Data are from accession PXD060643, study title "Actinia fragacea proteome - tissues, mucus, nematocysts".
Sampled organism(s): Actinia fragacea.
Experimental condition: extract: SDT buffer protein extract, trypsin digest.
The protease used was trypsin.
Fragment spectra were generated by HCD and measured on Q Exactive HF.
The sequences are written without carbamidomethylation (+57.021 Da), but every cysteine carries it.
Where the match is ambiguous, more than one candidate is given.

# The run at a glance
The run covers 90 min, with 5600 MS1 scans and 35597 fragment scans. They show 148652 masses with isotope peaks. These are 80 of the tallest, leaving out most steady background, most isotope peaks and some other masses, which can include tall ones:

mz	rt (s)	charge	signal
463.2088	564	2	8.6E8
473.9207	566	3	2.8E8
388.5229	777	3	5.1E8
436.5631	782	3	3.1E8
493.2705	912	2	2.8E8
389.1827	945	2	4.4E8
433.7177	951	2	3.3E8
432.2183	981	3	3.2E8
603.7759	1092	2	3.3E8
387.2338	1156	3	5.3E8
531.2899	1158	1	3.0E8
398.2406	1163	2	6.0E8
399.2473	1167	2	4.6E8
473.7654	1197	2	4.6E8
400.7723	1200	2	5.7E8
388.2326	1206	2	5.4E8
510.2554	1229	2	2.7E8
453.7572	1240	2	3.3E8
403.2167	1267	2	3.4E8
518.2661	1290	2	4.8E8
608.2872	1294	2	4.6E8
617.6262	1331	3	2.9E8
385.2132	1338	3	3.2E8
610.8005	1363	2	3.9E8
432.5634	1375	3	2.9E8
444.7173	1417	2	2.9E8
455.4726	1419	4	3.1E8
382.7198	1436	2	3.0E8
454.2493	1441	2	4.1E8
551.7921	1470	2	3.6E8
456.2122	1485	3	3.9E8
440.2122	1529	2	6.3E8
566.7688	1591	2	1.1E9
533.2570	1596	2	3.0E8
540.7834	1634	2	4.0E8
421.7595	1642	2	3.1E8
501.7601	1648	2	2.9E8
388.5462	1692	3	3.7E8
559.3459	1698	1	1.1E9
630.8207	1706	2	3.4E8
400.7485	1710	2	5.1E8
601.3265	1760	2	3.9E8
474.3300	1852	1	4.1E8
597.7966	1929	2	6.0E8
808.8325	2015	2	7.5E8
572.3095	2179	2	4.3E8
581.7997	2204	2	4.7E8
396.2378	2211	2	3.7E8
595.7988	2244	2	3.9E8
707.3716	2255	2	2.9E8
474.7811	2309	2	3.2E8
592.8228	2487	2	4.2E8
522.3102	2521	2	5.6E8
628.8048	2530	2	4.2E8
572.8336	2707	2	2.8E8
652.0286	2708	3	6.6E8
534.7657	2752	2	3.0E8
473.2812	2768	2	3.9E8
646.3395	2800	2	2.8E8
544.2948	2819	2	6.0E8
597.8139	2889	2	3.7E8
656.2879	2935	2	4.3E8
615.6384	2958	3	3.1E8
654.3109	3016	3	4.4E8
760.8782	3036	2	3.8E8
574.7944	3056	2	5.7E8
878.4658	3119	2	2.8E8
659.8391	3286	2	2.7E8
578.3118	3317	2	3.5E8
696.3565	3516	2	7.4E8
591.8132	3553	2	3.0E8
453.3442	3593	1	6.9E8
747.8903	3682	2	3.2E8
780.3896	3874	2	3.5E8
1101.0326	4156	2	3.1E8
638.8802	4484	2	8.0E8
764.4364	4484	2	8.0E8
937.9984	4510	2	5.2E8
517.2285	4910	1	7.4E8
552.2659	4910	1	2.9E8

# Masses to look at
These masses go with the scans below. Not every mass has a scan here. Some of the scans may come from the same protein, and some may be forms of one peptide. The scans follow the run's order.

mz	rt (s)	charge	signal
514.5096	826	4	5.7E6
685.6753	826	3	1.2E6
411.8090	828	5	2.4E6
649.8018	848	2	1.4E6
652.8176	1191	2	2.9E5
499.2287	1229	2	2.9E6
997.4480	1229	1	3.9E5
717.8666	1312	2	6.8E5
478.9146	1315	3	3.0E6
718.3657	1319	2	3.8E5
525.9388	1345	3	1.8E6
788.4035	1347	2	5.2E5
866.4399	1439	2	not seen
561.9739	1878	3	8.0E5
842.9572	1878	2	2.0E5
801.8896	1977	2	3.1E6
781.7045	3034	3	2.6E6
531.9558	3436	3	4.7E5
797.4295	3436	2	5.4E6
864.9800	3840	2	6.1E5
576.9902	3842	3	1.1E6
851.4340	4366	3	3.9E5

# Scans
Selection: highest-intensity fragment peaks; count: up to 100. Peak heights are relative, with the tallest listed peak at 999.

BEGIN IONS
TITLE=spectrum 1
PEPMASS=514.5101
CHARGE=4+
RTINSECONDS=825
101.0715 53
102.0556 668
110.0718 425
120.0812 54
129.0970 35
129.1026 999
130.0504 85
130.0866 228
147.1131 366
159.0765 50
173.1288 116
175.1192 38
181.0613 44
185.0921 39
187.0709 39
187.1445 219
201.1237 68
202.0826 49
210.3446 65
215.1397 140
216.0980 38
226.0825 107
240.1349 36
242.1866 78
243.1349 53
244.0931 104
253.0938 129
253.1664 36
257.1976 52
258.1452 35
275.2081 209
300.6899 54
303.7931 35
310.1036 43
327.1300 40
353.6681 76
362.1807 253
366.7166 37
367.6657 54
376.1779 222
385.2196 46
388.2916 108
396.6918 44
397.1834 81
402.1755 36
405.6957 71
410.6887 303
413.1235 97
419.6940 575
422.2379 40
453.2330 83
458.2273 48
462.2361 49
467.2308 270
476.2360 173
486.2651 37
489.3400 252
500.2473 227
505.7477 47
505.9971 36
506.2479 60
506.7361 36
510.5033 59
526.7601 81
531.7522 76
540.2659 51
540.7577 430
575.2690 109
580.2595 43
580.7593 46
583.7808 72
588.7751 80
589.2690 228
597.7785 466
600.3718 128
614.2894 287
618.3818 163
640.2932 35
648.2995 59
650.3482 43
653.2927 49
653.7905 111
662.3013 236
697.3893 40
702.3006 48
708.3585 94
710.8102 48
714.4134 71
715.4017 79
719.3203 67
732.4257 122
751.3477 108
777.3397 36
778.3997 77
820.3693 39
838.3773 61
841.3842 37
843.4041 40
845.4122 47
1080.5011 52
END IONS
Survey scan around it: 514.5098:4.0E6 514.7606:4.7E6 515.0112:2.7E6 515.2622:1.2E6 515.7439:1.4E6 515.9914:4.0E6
Candidate: LRDDNHSLENENETLKK (confidence 99%)
Source protein: Major antigen-like (LOC116302482, A0A6P8ILJ0, Actinia tenebrosa)
Fragment annotation: {"E immonium": 102.0556, "H immonium": 110.0718, "y1-H2O": 129.1026, "y1-NH3": 130.0866, "y1": 147.1131, "internal-SL-CO": 173.1288, "internal-TL-CO": 187.1445, "internal-SL": 201.1237, "internal-TL": 215.1397, "internal-EN-CO": 216.0980, "internal-EN-H2O": 226.0825, "internal-LK": 242.1866, "internal-LE": 243.1349, "internal-EN": 244.0931, "b2-NH3": 253.1664, "y2-H2O": 257.1976, "y2": 275.2081, "y5-H2O²⁺": 300.6899, "y6²⁺": 366.7166, "b6-NH3²⁺": 367.6657, "b6²⁺": 376.1779, "b3": 385.2196, "y3": 388.2916, "b7-H2O²⁺": 410.6887, "b7²⁺": 419.6940, "internal-NETL": 458.2273, "b8-H2O²⁺": 467.2308, "b8²⁺": 476.2360, "y4": 489.3400, "b4": 500.2473, "b9-H2O²⁺": 531.7522, "b9²⁺": 540.7577, "b10-H2O²⁺": 588.7751, "b10-NH3²⁺": 589.2690, "b10²⁺": 597.7785, "y5-H2O": 600.3718, "b5": 614.2894, "y5": 618.3818, "b11-H2O²⁺": 653.2927, "b11-NH3²⁺": 653.7905, "b11²⁺": 662.3013, "b12-NH3²⁺": 710.8102, "y6-H2O": 714.4134, "y6-NH3": 715.4017, "b12²⁺": 719.3203, "y6": 732.4257, "b6": 751.3477, "b7-H2O": 820.3693, "b7": 838.3773, "b9": 1080.5011}

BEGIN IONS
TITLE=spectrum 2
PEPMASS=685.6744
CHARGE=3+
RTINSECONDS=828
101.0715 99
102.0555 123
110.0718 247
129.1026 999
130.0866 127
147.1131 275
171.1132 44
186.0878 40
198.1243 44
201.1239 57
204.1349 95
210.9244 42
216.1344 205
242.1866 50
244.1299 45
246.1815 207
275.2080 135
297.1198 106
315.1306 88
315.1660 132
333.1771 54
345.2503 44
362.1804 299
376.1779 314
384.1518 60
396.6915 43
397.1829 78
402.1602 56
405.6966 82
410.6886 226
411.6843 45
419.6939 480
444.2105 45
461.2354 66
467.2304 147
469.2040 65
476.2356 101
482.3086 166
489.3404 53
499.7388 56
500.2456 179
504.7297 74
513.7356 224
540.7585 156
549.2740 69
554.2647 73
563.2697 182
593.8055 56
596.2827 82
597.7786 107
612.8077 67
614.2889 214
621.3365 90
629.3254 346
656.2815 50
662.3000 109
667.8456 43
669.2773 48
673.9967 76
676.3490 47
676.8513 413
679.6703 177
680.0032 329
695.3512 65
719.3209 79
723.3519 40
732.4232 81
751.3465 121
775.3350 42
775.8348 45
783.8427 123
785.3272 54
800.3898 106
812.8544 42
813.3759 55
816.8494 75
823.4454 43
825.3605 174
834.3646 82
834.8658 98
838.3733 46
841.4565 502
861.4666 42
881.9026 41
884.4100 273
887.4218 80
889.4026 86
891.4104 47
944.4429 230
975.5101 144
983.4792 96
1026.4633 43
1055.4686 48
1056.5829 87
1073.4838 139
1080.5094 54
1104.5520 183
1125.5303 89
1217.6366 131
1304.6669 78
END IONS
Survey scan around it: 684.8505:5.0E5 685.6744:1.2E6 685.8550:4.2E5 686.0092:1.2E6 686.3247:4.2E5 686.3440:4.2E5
The same neutral mass as scan 1, at another charge and at about the same time. The peaks in common include that scan's b9²⁺, b10²⁺, b11²⁺, b12²⁺, y1, y2, y4 and y6.
Candidate: LRDDNHSLENENETLKK (confidence 99%)
Source protein: Major antigen-like (LOC116302482, A0A6P8ILJ0, Actinia tenebrosa)
Fragment annotation: {"E immonium": 102.0555, "H immonium": 110.0718, "y1-H2O": 129.1026, "y1-NH3": 130.0866, "y1": 147.1131, "internal-SL": 201.1239, "internal-LK": 242.1866, "y2": 275.2080, "b6²⁺": 376.1779, "b7-H2O²⁺": 410.6886, "b7²⁺": 419.6939, "internal-SLEN": 444.2105, "b8-H2O²⁺": 467.2304, "b8²⁺": 476.2356, "y4": 489.3404, "b4": 500.2456, "b9²⁺": 540.7585, "b5-H2O": 596.2827, "b10²⁺": 597.7786, "b5": 614.2889, "b11²⁺": 662.3000, "precursor-H2O³⁺": 679.6703, "precursor-NH3³⁺": 680.0032, "b12²⁺": 719.3209, "a6": 723.3519, "y6": 732.4232, "b6": 751.3465, "b13-NH3²⁺": 775.3350, "b13-NH3²⁺ iso1": 775.8348, "b13²⁺": 783.8427, "b14-H2O²⁺": 825.3605, "b14²⁺": 834.3646, "b14²⁺ iso1": 834.8658, "b7": 838.3733, "y7": 861.4666, "b15-H2O²⁺": 881.9026, "y15-H2O²⁺": 884.4100, "y8": 975.5101, "b9": 1080.5094, "y9": 1104.5520, "y10": 1217.6366, "y11": 1304.6669}

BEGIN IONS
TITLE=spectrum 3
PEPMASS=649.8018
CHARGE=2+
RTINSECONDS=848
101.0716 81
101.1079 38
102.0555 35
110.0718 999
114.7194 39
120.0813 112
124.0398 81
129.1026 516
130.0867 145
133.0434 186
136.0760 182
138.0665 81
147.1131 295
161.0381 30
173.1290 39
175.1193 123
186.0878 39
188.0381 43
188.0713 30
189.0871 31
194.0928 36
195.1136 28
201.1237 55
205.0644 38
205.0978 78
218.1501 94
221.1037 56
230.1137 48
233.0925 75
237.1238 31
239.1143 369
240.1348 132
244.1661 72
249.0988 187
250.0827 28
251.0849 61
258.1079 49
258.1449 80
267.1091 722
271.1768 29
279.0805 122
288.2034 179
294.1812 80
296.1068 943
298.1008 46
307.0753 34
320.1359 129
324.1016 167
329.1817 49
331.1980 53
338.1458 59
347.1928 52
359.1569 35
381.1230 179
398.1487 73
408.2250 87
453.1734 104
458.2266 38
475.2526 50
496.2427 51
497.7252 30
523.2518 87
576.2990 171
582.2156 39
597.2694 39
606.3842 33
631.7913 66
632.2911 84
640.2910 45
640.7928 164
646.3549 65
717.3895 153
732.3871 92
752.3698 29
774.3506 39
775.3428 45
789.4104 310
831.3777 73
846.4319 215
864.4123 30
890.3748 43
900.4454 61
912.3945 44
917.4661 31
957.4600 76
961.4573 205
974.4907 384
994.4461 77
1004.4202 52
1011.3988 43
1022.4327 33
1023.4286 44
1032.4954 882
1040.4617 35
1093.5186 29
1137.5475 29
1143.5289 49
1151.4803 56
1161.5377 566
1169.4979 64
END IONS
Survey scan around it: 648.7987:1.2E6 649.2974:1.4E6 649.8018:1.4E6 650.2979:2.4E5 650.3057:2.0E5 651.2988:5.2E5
Candidate: HEADEATQELR (confidence 99%)
Source protein: Major antigen-like (LOC116302482, A0A6P8ILJ0, Actinia tenebrosa)
Fragment annotation: {"Q immonium": 101.0716, "E immonium": 102.0555, "H immonium": 110.0718, "y1": 175.1193, "internal-TQ": 230.1137, "a2": 239.1143, "b2-H2O": 249.0988, "internal-QE": 258.1079, "b2": 267.1091, "y2-NH3": 271.1768, "y2": 288.2034, "b3-H2O": 320.1359, "b3": 338.1458, "internal-TQE": 359.1569, "b4": 453.1734, "b5": 582.2156, "precursor-H2O²⁺": 640.7928, "y5": 646.3549, "y6": 717.3895, "y7": 846.4319, "y8": 961.4573, "b9": 1011.3988, "y9": 1032.4954, "y10-H2O": 1143.5289, "y10": 1161.5377}

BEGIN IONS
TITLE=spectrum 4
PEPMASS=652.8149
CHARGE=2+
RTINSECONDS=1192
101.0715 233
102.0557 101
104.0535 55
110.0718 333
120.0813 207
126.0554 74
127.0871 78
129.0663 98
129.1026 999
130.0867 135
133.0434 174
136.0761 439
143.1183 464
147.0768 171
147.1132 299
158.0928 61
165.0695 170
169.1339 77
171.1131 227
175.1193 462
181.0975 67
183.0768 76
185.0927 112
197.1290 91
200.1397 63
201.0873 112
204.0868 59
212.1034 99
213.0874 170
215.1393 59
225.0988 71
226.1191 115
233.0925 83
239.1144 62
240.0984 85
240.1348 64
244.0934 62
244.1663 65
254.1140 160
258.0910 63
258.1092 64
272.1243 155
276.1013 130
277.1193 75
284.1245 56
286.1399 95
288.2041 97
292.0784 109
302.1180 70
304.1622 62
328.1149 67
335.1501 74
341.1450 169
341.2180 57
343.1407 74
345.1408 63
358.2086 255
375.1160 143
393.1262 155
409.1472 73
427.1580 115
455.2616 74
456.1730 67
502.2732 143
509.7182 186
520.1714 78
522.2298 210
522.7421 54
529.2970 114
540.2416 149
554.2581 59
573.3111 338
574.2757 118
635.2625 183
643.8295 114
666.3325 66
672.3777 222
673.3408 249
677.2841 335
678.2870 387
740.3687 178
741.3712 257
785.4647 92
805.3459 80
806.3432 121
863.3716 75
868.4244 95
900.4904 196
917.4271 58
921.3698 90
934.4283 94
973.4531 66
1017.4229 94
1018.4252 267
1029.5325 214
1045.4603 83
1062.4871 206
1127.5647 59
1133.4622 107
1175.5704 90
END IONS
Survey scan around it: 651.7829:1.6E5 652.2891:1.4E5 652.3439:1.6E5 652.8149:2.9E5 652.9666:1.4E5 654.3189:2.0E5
Candidate: M[+15.9949]QEDLVAAQQR (confidence 90%)
Source protein: Major antigen-like (LOC116302482, A0A6P8ILJ0, Actinia tenebrosa)
Fragment annotation: {"Q immonium": 101.0715, "E immonium": 102.0557, "M immonium": 104.0535, "y1-NH3": 158.0928, "y1": 175.1193, "b2-CH4SO": 212.1034, "b2-H2O": 258.0910, "b2": 276.1013, "b3-CH4SO": 341.1450, "b4-CH4SO": 456.1730, "y4": 502.2732, "b4": 520.1714, "y5": 573.3111, "y6": 672.3777, "y7": 785.4647, "y8": 900.4904, "y9": 1029.5325}

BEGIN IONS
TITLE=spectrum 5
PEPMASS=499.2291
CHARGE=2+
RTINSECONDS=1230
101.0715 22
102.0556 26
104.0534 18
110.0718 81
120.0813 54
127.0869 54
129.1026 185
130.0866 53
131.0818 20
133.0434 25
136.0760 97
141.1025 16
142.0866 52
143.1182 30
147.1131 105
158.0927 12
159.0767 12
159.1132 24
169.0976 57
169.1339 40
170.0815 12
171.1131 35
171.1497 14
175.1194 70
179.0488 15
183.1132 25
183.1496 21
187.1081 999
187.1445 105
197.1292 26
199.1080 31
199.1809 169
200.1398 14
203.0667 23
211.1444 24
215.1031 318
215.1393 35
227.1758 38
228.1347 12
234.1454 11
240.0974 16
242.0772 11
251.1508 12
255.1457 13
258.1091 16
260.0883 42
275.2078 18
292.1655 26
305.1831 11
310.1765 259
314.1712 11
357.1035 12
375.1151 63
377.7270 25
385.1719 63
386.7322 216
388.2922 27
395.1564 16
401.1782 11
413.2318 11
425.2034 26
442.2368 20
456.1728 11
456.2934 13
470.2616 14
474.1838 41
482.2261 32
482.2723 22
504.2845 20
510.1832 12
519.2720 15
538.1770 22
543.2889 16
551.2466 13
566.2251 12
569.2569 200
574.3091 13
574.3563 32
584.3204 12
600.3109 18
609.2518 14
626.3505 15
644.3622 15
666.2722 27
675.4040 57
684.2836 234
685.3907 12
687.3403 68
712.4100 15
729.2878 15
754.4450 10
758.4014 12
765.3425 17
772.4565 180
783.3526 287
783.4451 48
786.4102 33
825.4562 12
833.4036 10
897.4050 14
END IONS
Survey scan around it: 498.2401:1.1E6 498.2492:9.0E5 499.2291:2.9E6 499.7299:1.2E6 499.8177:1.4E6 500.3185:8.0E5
Candidate: DVVDSGDYK (confidence 99%)
Source protein: Major antigen-like (LOC116302482, A0A6P8ILJ0, Actinia tenebrosa)
Fragment annotation: {"y1-H2O": 129.1026, "y1-NH3": 130.0866, "Y immonium": 136.0760, "y1": 147.1131, "a2": 187.1081, "internal-DS": 203.0667, "b2": 215.1031, "internal-DSG-H2O": 242.0772, "internal-DSG": 260.0883, "y2-H2O": 292.1655, "y2": 310.1765, "b3": 314.1712, "internal-DSGD": 375.1151, "y3": 425.2034, "y4": 482.2261, "y5-H2O": 551.2466, "y5": 569.2569, "y6-H2O": 666.2722, "y6": 684.2836, "y7-H2O": 765.3425, "y7": 783.3526}
Another precursor seems to contribute: LPVSGPPSSR (2+), giving y1 175.1194, b2 211.1444, y5 543.2889, y6 600.3109, y7 687.3403, y8 786.4102

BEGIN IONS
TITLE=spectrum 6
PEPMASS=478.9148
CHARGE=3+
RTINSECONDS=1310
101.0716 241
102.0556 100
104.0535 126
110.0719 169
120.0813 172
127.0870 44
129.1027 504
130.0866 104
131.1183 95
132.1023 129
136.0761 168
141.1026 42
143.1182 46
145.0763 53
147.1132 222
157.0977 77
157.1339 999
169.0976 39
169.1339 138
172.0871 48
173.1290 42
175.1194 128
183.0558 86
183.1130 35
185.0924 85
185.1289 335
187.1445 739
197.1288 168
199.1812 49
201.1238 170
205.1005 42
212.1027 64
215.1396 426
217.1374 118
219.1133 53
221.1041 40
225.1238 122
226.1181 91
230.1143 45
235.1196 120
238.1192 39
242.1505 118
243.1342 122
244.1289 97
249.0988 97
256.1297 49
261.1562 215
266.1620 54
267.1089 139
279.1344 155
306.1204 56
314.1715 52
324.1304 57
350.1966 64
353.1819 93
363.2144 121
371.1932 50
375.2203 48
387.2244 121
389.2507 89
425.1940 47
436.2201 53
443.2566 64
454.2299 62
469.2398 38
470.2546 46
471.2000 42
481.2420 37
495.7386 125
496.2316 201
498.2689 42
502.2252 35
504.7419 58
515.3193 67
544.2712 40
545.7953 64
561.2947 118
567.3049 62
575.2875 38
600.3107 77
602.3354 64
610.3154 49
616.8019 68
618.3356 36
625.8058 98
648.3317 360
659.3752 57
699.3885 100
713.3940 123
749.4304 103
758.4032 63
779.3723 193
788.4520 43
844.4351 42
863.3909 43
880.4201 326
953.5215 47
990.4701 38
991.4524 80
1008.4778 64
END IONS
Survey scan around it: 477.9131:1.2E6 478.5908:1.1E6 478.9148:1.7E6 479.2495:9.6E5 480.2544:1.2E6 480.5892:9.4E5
Candidate: ALELQTMSGDKNK (confidence 99%)
Source protein: Major antigen-like (LOC116302482, A0A6P8ILJ0, Actinia tenebrosa)
Fragment annotation: {"Q immonium": 101.0716, "E immonium": 102.0556, "M immonium": 104.0535, "y1-H2O": 129.1027, "y1-NH3": 130.0866, "y1": 147.1132, "a2": 157.1339, "b2": 185.1289, "y2-NH3": 244.1289, "y2": 261.1562, "b3": 314.1715, "internal-ELQ-H2O": 353.1819, "internal-ELQ": 371.1932, "y3": 389.2507, "y9-H2O²⁺": 495.7386, "y9-NH3²⁺": 496.2316, "y9²⁺": 504.7419, "y5-NH3": 544.2712, "y5": 561.2947, "y11-H2O²⁺": 616.8019, "y11²⁺": 625.8058, "y6": 648.3317, "y7": 779.3723, "y8-NH3": 863.3909, "y8": 880.4201, "y9-H2O": 990.4701, "y9-NH3": 991.4524, "y9": 1008.4778}

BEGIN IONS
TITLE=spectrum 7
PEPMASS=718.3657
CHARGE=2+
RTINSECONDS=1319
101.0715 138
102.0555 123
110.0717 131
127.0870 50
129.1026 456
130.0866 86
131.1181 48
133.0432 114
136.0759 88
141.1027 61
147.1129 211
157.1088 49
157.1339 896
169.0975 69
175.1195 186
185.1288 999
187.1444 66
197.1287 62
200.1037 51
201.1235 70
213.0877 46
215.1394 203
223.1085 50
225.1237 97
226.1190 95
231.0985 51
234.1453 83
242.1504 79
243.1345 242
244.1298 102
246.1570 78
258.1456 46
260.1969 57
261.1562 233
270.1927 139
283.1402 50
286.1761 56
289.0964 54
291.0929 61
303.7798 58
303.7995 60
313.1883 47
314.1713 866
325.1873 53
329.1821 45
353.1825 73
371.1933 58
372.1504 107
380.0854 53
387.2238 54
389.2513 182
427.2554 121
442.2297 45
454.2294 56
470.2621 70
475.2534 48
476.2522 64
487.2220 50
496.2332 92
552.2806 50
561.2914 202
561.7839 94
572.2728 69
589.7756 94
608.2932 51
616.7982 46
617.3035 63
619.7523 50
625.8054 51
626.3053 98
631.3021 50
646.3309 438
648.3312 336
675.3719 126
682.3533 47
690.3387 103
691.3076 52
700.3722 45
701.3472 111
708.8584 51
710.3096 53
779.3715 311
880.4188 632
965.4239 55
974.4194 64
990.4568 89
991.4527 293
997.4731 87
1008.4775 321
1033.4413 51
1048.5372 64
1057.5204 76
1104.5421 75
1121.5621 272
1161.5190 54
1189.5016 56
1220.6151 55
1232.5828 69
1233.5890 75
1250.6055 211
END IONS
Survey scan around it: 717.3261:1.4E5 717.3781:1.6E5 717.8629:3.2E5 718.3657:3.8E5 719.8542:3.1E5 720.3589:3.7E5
Candidate: ALELQTMSGDKNK via the M+1 peak (confidence 90%)
Source protein: Major antigen-like (LOC116302482, A0A6P8ILJ0, Actinia tenebrosa)
Fragment annotation: {"Q immonium": 101.0715, "E immonium": 102.0555, "y1-H2O": 129.1026, "y1-NH3": 130.0866, "y1": 147.1129, "a2": 157.1339, "b2": 185.1288, "internal-LE-CO": 215.1394, "internal-LE-H2O": 225.1237, "internal-LQ": 242.1504, "internal-LE": 243.1345, "y2-NH3": 244.1298, "y2": 261.1562, "a3": 286.1761, "b3": 314.1713, "internal-ELQ-H2O": 353.1825, "internal-ELQ": 371.1933, "y3": 389.2513, "b4": 427.2554, "y9-NH3²⁺": 496.2332, "y10-H2O²⁺": 552.2806, "y11-H2O²⁺": 616.7982, "y11-H2O²⁺ iso1": 617.3035, "y11²⁺": 625.8054, "y11²⁺ iso1": 626.3053, "y6-NH3": 631.3021, "y6": 648.3312, "y12²⁺": 682.3533, "precursor-H2O²⁺": 708.8584, "y7": 779.3715, "y8": 880.4188, "y9-NH3": 991.4527, "y9": 1008.4775, "y10-NH3": 1104.5421, "y10": 1121.5621, "y11-NH3": 1233.5890, "y11": 1250.6055}

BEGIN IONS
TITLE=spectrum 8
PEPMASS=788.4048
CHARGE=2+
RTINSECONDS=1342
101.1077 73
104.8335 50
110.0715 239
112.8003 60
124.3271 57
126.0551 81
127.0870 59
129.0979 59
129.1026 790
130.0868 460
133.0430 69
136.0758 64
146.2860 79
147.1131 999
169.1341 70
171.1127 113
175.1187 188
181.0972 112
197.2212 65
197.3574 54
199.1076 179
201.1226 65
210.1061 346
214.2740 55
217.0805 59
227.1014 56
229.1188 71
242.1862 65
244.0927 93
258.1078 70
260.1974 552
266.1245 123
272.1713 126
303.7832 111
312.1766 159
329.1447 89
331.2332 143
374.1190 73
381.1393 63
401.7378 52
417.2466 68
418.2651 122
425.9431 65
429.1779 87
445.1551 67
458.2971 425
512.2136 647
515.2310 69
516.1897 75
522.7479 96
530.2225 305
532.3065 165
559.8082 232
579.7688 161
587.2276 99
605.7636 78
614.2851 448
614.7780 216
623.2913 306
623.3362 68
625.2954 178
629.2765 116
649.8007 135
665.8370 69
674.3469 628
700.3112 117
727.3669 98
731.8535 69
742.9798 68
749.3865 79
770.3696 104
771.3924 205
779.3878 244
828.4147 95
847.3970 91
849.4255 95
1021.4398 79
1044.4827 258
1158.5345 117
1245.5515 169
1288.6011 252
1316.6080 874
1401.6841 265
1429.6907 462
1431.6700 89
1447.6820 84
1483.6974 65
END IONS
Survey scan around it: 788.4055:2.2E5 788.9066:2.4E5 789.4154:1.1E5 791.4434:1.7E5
Candidate: LDNDRLTSENSALK (confidence 99%)
Source protein: Major antigen-like (LOC116302482, A0A6P8ILJ0, Actinia tenebrosa)
Fragment annotation: {"K immonium": 101.1077, "y1-H2O": 129.1026, "y1-NH3": 130.0868, "y1": 147.1131, "a2": 201.1226, "internal-SE": 217.0805, "b2": 229.1188, "y2-H2O": 242.1862, "internal-EN": 244.0927, "y2": 260.1974, "y3": 331.2332, "y4": 418.2651, "b9²⁺": 522.7479, "y5": 532.3065, "y10²⁺": 559.8082, "b10²⁺": 579.7688, "b5": 614.2851, "b11-NH3²⁺": 614.7780, "b11²⁺": 623.2913, "b12-H2O²⁺": 649.8007, "y12-NH3²⁺": 665.8370, "y12²⁺": 674.3469, "b6": 727.3669, "y13²⁺": 731.8535, "precursor-H2O²⁺": 779.3878, "b7": 828.4147, "y8": 849.4255, "b9": 1044.4827, "b10": 1158.5345, "b11": 1245.5515, "a12": 1288.6011, "b12": 1316.6080, "a13": 1401.6841, "b13": 1429.6907}

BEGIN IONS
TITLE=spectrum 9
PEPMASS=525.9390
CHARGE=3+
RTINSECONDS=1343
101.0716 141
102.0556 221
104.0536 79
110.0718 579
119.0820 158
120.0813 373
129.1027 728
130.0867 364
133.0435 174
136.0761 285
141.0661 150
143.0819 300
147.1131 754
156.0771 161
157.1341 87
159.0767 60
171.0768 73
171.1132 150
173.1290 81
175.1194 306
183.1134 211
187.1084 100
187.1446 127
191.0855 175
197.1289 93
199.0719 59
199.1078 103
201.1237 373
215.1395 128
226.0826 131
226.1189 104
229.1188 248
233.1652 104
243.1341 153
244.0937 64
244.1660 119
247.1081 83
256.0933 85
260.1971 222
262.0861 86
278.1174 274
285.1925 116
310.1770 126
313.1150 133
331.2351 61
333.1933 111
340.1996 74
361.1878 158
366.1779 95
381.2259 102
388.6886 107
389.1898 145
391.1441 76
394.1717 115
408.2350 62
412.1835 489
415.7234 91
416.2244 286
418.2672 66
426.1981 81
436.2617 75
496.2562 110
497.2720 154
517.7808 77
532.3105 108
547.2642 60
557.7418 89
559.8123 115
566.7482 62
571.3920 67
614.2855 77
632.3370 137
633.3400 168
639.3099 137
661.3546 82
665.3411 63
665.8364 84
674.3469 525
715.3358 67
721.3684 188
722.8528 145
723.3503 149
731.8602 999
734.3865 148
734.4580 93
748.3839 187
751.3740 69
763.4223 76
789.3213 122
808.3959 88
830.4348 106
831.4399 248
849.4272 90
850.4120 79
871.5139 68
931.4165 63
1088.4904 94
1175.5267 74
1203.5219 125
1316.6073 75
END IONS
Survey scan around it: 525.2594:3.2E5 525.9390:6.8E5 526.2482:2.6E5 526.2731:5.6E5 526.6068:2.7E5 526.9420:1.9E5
Same neutral mass as scan 8, in a different charge state and at about the same time. Shared peaks include scan 8's y2, y3, y4, y5, y8, y10²⁺, y12²⁺ and y13²⁺.
Candidate: LDNDRLTSENSALK (confidence 99%)
Source protein: Major antigen-like (LOC116302482, A0A6P8ILJ0, Actinia tenebrosa)
Fragment annotation: {"E immonium": 102.0556, "y1-H2O": 129.1027, "y1-NH3": 130.0867, "y1": 147.1131, "a2": 201.1237, "b2": 229.1188, "y2": 260.1971, "y3": 331.2351, "y7-NH3²⁺": 366.1779, "y4": 418.2672, "y5": 532.3105, "y10²⁺": 559.8123, "b5": 614.2855, "y6": 661.3546, "y12-H2O²⁺": 665.3411, "y12-NH3²⁺": 665.8364, "y12²⁺": 674.3469, "y13-H2O²⁺": 722.8528, "y13-NH3²⁺": 723.3503, "y13²⁺": 731.8602, "y7": 748.3839, "y8": 849.4272, "b12": 1316.6073}

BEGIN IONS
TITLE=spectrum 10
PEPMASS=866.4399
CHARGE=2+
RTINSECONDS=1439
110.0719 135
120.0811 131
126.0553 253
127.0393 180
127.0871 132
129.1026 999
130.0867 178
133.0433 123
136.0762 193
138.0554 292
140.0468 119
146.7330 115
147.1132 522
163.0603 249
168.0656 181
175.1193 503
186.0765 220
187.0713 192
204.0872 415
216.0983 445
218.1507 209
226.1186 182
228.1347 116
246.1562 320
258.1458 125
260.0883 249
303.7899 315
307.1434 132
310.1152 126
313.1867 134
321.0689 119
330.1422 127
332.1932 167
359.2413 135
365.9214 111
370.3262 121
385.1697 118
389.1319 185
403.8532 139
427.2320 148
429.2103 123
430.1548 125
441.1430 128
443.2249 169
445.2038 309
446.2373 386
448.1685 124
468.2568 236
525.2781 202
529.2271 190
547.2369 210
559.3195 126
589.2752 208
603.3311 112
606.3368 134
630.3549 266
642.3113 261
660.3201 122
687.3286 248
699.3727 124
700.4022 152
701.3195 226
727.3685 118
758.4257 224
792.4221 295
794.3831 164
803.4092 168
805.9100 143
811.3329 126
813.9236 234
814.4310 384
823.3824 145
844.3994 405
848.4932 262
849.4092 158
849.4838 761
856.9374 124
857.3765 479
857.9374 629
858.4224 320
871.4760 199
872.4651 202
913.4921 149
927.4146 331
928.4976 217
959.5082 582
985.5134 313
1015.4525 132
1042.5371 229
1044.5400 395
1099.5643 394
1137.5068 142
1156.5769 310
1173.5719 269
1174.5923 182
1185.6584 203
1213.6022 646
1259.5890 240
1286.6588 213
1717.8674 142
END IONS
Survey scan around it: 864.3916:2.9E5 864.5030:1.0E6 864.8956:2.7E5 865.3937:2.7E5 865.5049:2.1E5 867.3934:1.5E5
Candidate: KNSDLETANQALNNAK via the M+1 peak (confidence 99%)
Source protein: Major antigen-like (LOC116302482, A0A6P8ILJ0, Actinia tenebrosa)
Fragment annotation: {"y1-H2O": 129.1026, "y1-NH3": 130.0867, "y1": 147.1132, "y2": 218.1507, "b2-NH3": 226.1186, "y3": 332.1932, "y4-NH3": 429.2103, "b4": 445.2038, "y4": 446.2373, "y5": 559.3195, "y6": 630.3549, "b6": 687.3286, "y7": 758.4257, "precursor-H2O²⁺": 856.9374, "y8": 872.4651, "y10": 1044.5400, "y11-NH3": 1156.5769, "y11": 1173.5719, "y12": 1286.6588}

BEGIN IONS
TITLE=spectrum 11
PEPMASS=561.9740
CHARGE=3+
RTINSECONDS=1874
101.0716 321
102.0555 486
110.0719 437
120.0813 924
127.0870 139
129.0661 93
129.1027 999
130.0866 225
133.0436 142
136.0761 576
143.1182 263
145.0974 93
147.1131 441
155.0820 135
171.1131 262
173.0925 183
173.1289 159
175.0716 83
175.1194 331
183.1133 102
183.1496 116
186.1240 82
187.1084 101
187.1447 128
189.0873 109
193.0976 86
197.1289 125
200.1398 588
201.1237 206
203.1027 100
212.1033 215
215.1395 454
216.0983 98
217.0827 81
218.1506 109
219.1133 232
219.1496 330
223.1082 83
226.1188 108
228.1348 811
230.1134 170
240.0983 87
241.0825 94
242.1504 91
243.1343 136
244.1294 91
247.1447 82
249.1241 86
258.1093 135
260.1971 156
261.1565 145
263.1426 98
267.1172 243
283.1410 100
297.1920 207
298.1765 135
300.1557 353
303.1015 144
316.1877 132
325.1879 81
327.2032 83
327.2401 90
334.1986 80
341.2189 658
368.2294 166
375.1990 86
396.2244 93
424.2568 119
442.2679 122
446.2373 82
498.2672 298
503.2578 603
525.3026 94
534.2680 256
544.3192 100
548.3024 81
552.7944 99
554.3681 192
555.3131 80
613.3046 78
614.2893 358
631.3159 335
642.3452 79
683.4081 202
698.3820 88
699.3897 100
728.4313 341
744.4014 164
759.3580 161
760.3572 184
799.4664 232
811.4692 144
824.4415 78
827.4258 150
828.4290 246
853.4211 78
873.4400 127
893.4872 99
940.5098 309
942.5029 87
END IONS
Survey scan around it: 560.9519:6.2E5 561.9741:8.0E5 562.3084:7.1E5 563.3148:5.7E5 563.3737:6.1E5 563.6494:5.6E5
Candidate: KVVNLEQELQGANNK (confidence 99%)
Source protein: Major antigen-like (LOC116302482, A0A6P8ILJ0, Actinia tenebrosa)
Fragment annotation: {"Q immonium": 101.0716, "E immonium": 102.0555, "y1-H2O": 129.1027, "y1-NH3": 130.0866, "y1": 147.1131, "y2-NH3": 244.1294, "y2": 261.1565, "b3": 327.2401, "y3": 375.1990, "b4-NH3": 424.2568, "y4": 446.2373, "y5": 503.2578, "b5": 554.3681, "y6-NH3": 614.2893, "y6": 631.3159, "b6": 683.4081, "y7": 744.4014, "b7": 811.4692, "y8": 873.4400, "b8": 940.5098}
Another precursor seems to contribute: GPGLAPTGVVAGK (2+), giving b2 155.0820, b3 212.1033, b4 325.1879, b5 396.2244, y8 728.4313, y9 799.4664

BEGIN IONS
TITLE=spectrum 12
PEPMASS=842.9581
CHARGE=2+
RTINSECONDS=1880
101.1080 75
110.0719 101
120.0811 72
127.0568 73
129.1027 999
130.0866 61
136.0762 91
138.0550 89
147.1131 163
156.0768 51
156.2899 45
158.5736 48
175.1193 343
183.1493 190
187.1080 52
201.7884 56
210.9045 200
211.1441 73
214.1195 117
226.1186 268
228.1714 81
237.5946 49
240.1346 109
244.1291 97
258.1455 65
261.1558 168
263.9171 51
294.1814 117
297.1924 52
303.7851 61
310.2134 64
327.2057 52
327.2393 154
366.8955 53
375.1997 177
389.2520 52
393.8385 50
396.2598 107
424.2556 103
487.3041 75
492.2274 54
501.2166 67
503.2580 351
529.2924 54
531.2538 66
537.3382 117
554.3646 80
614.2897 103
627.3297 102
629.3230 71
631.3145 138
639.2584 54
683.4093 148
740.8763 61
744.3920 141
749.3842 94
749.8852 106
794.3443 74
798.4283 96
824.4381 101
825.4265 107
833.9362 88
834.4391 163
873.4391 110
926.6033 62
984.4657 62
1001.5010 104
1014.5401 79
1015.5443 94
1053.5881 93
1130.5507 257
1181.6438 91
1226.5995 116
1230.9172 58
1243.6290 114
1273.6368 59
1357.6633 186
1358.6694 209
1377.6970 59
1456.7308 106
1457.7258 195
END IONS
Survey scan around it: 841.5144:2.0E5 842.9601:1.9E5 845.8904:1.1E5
Candidate: KVVNLEQELQGANNK via the M+1 peak (confidence 99%)
Source protein: Major antigen-like (LOC116302482, A0A6P8ILJ0, Actinia tenebrosa)
Fragment annotation: {"a1": 101.1080, "y1-H2O": 129.1027, "y1-NH3": 130.0866, "y1": 147.1131, "b2-NH3": 211.1441, "b2": 228.1714, "y2-NH3": 244.1291, "y2": 261.1558, "b3-NH3": 310.2134, "internal-VNL": 327.2057, "b3": 327.2393, "y3": 375.1997, "b4-NH3": 424.2556, "y5": 503.2580, "b5-NH3": 537.3382, "b5": 554.3646, "y6-NH3": 614.2897, "y6": 631.3145, "b6": 683.4093, "y7": 744.3920, "precursor-NH3²⁺": 833.9362, "precursor-NH3²⁺ iso1": 834.4391, "y8": 873.4391, "y9-NH3": 984.4657, "y9": 1001.5010, "b9": 1053.5881, "y10": 1130.5507, "b10": 1181.6438, "y11-NH3": 1226.5995, "y11": 1243.6290, "y12": 1357.6633, "y12 iso1": 1358.6694, "y13": 1456.7308, "y13 iso1": 1457.7258}

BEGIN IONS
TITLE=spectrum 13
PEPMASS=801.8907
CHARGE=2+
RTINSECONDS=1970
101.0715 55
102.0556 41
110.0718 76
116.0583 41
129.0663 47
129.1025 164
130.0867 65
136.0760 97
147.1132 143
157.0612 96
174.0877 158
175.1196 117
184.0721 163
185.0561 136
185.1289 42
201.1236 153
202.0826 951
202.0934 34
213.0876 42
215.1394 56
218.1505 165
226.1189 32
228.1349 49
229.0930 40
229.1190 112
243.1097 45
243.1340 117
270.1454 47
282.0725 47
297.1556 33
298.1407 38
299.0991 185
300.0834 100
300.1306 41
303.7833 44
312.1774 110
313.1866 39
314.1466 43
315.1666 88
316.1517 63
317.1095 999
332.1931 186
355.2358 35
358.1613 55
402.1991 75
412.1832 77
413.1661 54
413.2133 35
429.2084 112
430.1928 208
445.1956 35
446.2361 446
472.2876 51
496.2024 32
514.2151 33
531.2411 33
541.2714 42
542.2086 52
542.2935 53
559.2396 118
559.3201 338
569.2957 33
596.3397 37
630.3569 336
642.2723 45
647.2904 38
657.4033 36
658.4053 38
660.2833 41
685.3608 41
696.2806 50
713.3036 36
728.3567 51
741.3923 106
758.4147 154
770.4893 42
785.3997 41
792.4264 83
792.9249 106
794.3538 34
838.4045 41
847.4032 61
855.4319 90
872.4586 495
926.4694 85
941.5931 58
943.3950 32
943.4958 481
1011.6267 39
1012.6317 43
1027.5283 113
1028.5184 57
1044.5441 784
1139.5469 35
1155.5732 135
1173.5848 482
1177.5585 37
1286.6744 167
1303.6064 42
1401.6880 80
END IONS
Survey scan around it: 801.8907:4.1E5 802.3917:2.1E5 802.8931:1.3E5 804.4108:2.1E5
Candidate: NSDLETANQALNNAK (confidence 99%)
Source protein: Major antigen-like (LOC116302482, A0A6P8ILJ0, Actinia tenebrosa)
Fragment annotation: {"Q immonium": 101.0715, "E immonium": 102.0556, "y1-H2O": 129.1025, "y1-NH3": 130.0867, "y1": 147.1132, "a2": 174.0877, "b2-H2O": 184.0721, "b2-NH3": 185.0561, "internal-AL": 185.1289, "y2-NH3": 201.1236, "b2": 202.0826, "internal-LE-CO": 215.1394, "y2": 218.1505, "internal-LN": 228.1349, "internal-NN": 229.0930, "internal-DL": 229.1190, "internal-NQ": 243.1097, "internal-LE": 243.1340, "internal-SDL-H2O": 298.1407, "b3-H2O": 299.0991, "b3-NH3": 300.0834, "internal-NNA": 300.1306, "internal-QAL": 313.1866, "internal-ANQ": 314.1466, "y3-NH3": 315.1666, "internal-SDL": 316.1517, "b3": 317.1095, "y3": 332.1931, "internal-DLE": 358.1613, "a4": 402.1991, "b4-H2O": 412.1832, "b4-NH3": 413.1661, "internal-ALNN": 413.2133, "y4-NH3": 429.2084, "b4": 430.1928, "internal-SDLE": 445.1956, "y4": 446.2361, "a5": 531.2411, "b5-NH3": 542.2086, "y5-NH3": 542.2935, "b5": 559.2396, "y5": 559.3201, "y6": 630.3569, "b6-H2O": 642.2723, "b6": 660.2833, "b7-H2O": 713.3036, "y7-NH3": 741.3923, "y7": 758.4147, "y8-NH3": 855.4319, "y8": 872.4586, "y9-NH3": 926.4694, "y9": 943.4958, "y10": 1044.5441, "y11-H2O": 1155.5732, "y11": 1173.5848, "y12": 1286.6744, "y13": 1401.6880}

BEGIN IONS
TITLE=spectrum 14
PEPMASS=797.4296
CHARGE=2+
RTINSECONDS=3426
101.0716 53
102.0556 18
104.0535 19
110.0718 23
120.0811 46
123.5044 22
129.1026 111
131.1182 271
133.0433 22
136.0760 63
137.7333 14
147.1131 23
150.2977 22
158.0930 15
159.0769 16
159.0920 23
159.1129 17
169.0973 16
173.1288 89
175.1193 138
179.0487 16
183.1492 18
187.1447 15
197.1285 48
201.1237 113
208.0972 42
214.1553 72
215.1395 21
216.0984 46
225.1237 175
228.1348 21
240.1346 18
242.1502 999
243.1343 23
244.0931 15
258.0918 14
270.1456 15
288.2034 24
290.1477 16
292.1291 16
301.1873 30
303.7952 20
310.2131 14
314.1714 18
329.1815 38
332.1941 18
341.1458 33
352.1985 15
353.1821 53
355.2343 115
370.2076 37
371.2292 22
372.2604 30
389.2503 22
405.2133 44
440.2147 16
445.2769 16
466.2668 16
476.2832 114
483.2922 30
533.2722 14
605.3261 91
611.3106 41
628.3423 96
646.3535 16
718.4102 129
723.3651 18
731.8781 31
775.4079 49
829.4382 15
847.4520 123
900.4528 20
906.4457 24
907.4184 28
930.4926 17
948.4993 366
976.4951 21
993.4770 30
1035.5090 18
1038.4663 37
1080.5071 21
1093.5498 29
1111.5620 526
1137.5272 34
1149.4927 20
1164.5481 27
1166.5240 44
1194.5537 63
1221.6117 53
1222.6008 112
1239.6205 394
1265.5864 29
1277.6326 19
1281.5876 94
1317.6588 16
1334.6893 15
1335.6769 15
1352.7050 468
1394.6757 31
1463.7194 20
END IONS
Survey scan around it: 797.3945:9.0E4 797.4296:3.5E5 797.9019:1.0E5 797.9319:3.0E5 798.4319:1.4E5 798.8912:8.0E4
Candidate: LQIQYTELESTIR (confidence 99%)
Source protein: Major antigen-like (LOC116302482, A0A6P8ILJ0, Actinia tenebrosa)
Fragment annotation: {"Q immonium": 101.0716, "E immonium": 102.0556, "Y immonium": 136.0760, "y1-NH3": 158.0930, "y1": 175.1193, "internal-TI-CO": 187.1447, "internal-TI-H2O": 197.1285, "a2": 214.1553, "internal-TI": 215.1395, "b2-NH3": 225.1237, "b2": 242.1502, "internal-EL": 243.1343, "y2": 288.2034, "internal-QY": 292.1291, "b3": 355.2343, "internal-QIQ": 370.2076, "y3": 389.2503, "internal-IQY": 405.2133, "b4-NH3": 466.2668, "y4": 476.2832, "b4": 483.2922, "internal-QIQY": 533.2722, "y5": 605.3261, "y10-H2O²⁺": 611.3106, "b5-H2O": 628.3423, "b5": 646.3535, "y6": 718.4102, "y12-H2O²⁺": 731.8781, "y7-H2O": 829.4382, "y7": 847.4520, "y8-H2O": 930.4926, "y8": 948.4993, "y9-H2O": 1093.5498, "y9": 1111.5620, "y10-H2O": 1221.6117, "y10-NH3": 1222.6008, "y10": 1239.6205, "y11-H2O": 1334.6893, "y11-NH3": 1335.6769, "y11": 1352.7050}

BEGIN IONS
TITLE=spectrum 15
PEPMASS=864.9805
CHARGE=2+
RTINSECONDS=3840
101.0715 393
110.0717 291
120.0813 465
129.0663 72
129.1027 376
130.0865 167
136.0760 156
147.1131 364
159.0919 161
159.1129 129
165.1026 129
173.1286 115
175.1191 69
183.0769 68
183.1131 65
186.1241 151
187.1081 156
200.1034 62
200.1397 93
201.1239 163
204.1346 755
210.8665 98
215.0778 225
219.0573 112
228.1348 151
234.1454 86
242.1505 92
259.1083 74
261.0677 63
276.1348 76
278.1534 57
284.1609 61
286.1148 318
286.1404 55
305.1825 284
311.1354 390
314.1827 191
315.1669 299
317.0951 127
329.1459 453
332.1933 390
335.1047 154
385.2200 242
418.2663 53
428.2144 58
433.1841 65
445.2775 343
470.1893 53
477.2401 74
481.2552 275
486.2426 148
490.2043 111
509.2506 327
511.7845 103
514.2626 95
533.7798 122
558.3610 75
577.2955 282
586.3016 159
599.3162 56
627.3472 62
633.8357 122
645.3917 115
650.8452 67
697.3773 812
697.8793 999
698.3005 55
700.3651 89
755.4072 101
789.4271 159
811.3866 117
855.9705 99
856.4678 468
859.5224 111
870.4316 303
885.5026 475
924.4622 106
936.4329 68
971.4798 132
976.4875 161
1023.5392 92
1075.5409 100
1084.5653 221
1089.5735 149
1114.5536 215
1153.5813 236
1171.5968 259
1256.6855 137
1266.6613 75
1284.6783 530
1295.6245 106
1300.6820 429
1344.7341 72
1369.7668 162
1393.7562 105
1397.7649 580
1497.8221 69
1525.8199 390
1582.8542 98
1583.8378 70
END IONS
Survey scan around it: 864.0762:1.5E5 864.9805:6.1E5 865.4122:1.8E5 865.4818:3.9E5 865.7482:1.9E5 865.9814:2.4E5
Candidate: RIDELQDTLSLLQGK (confidence 99%)
Source protein: Major antigen-like (LOC116302482, A0A6P8ILJ0, Actinia tenebrosa)
Fragment annotation: {"Q immonium": 101.0715, "y1-H2O": 129.1027, "y1-NH3": 130.0865, "y1": 147.1131, "y2-H2O": 186.1241, "y2-NH3": 187.1081, "y2": 204.1346, "y3-H2O": 314.1827, "y3-NH3": 315.1669, "y3": 332.1933, "b3": 385.2200, "y4": 445.2775, "b8-H2O²⁺": 477.2401, "b8²⁺": 486.2426, "b4": 514.2626, "b9-H2O²⁺": 533.7798, "y5": 558.3610, "b10-H2O²⁺": 577.2955, "b10²⁺": 586.3016, "b5": 627.3472, "b11-H2O²⁺": 633.8357, "y6": 645.3917, "b6": 755.4072, "precursor-H2O²⁺": 855.9705, "precursor-NH3²⁺": 856.4678, "y8": 859.5224, "b7": 870.4316, "b8": 971.4798, "b9": 1084.5653, "b10-H2O": 1153.5813, "b10": 1171.5968, "a11": 1256.6855, "b11-H2O": 1266.6613, "b11": 1284.6783, "y12": 1344.7341, "a12": 1369.7668, "b12": 1397.7649, "a13": 1497.8221, "b13": 1525.8199, "b14": 1582.8542}

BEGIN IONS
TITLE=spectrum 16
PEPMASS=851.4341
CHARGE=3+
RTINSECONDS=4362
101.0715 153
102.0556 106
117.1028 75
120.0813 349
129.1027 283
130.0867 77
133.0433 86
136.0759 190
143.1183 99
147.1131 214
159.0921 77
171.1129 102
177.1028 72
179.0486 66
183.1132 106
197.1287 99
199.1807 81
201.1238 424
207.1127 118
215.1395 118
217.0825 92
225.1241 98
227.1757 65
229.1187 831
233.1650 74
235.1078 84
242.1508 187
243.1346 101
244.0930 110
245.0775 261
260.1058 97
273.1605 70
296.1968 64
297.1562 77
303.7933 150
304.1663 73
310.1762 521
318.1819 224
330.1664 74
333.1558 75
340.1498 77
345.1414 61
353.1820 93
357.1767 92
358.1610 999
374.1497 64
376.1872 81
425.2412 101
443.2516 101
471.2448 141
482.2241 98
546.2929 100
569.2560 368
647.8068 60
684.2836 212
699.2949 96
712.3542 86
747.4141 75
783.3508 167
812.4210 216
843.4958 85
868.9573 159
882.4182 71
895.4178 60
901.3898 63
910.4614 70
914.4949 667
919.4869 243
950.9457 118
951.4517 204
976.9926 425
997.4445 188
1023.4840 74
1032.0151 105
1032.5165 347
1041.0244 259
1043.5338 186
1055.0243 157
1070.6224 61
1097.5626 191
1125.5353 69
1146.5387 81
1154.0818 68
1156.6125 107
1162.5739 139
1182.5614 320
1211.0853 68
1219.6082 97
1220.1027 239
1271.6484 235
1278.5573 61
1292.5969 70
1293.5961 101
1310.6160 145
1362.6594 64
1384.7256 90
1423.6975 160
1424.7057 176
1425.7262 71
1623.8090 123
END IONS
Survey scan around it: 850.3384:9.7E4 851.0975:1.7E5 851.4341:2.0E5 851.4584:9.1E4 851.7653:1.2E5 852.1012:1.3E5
Candidate: IDELQDTLSLLQGKDVVDSGDYK via the M+1 peak (confidence 99%)
Source protein: Major antigen-like (LOC116302482, A0A6P8ILJ0, Actinia tenebrosa)
Fragment annotation: {"Q immonium": 101.0715, "E immonium": 102.0556, "y1-H2O": 129.1027, "y1-NH3": 130.0867, "Y immonium": 136.0759, "y1": 147.1131, "internal-TL-H2O": 197.1287, "internal-LL-CO": 199.1807, "a2": 201.1238, "internal-TL": 215.1395, "internal-DT": 217.0825, "internal-EL-H2O": 225.1241, "internal-LL": 227.1757, "b2": 229.1187, "internal-LQ": 242.1508, "internal-EL": 243.1346, "internal-QD": 244.0930, "internal-DE": 245.0775, "y2": 310.1762, "a3": 330.1664, "b3-H2O": 340.1498, "internal-QDT": 345.1414, "internal-LQD": 357.1767, "b3": 358.1610, "a4": 443.2516, "b4": 471.2448, "y4": 482.2241, "y5": 569.2560, "y6": 684.2836, "y13²⁺": 712.3542, "y7": 783.3508, "y15²⁺": 812.4210, "y16²⁺": 868.9573, "y8": 882.4182, "b8-H2O": 910.4614, "y17²⁺": 919.4869, "y18²⁺": 976.9926, "y9": 997.4445, "y19-H2O²⁺": 1032.0151, "y19-NH3²⁺": 1032.5165, "y19²⁺": 1041.0244, "y20²⁺": 1097.5626, "y10": 1125.5353, "y11": 1182.5614, "y22-NH3²⁺": 1211.0853, "y22²⁺": 1219.6082, "y22²⁺ iso1": 1220.1027, "y12-H2O": 1292.5969, "y12-NH3": 1293.5961, "y12": 1310.6160, "y13": 1423.6975, "y13 iso1": 1424.7057, "y15": 1623.8090}

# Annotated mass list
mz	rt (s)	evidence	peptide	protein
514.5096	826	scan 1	LRDDNHSLENENETLKK	Major antigen-like (A0A6P8ILJ0)
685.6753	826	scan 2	LRDDNHSLENENETLKK	Major antigen-like (A0A6P8ILJ0)
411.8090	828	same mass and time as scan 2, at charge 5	LRDDNHSLENENETLKK	Major antigen-like (A0A6P8ILJ0)
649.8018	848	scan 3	HEADEATQELR	Major antigen-like (A0A6P8ILJ0)
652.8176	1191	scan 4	M[+15.9949]QEDLVAAQQR	Major antigen-like (A0A6P8ILJ0)
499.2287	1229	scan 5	DVVDSGDYK	Major antigen-like (A0A6P8ILJ0)
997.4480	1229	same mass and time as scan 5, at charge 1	DVVDSGDYK	Major antigen-like (A0A6P8ILJ0)
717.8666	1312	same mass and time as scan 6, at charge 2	ALELQTMSGDKNK	Major antigen-like (A0A6P8ILJ0)
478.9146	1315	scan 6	ALELQTMSGDKNK	Major antigen-like (A0A6P8ILJ0)
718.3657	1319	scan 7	ALELQTMSGDKNK via the M+1 peak	Major antigen-like (A0A6P8ILJ0)
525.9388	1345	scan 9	LDNDRLTSENSALK	Major antigen-like (A0A6P8ILJ0)
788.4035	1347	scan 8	LDNDRLTSENSALK	Major antigen-like (A0A6P8ILJ0)
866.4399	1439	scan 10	KNSDLETANQALNNAK via the M+1 peak	Major antigen-like (A0A6P8ILJ0)
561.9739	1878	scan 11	KVVNLEQELQGANNK	Major antigen-like (A0A6P8ILJ0)
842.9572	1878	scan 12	KVVNLEQELQGANNK via the M+1 peak	Major antigen-like (A0A6P8ILJ0)
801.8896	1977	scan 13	NSDLETANQALNNAK	Major antigen-like (A0A6P8ILJ0)
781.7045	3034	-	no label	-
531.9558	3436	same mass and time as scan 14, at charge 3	LQIQYTELESTIR	Major antigen-like (A0A6P8ILJ0)
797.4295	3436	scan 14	LQIQYTELESTIR	Major antigen-like (A0A6P8ILJ0)
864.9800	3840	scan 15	RIDELQDTLSLLQGK	Major antigen-like (A0A6P8ILJ0)
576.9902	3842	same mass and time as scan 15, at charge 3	RIDELQDTLSLLQGK	Major antigen-like (A0A6P8ILJ0)
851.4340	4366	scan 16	IDELQDTLSLLQGKDVVDSGDYK via the M+1 peak	Major antigen-like (A0A6P8ILJ0)

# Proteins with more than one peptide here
- Scans 1, 2, 3, 4, 5, 6, 7, 8, 9, 10, 11, 12, 13, 14, 15 and 16: 12 peptides of Major antigen-like (LOC116302482, A0A6P8ILJ0, Actinia tenebrosa). These scans cover residues 2115-2138, 2143-2157, 2175-2185, 2213-2228, 2308-2324, 2331-2341, 2350-2362, 2418-2431 and 2466-2478 of its 3603 residues.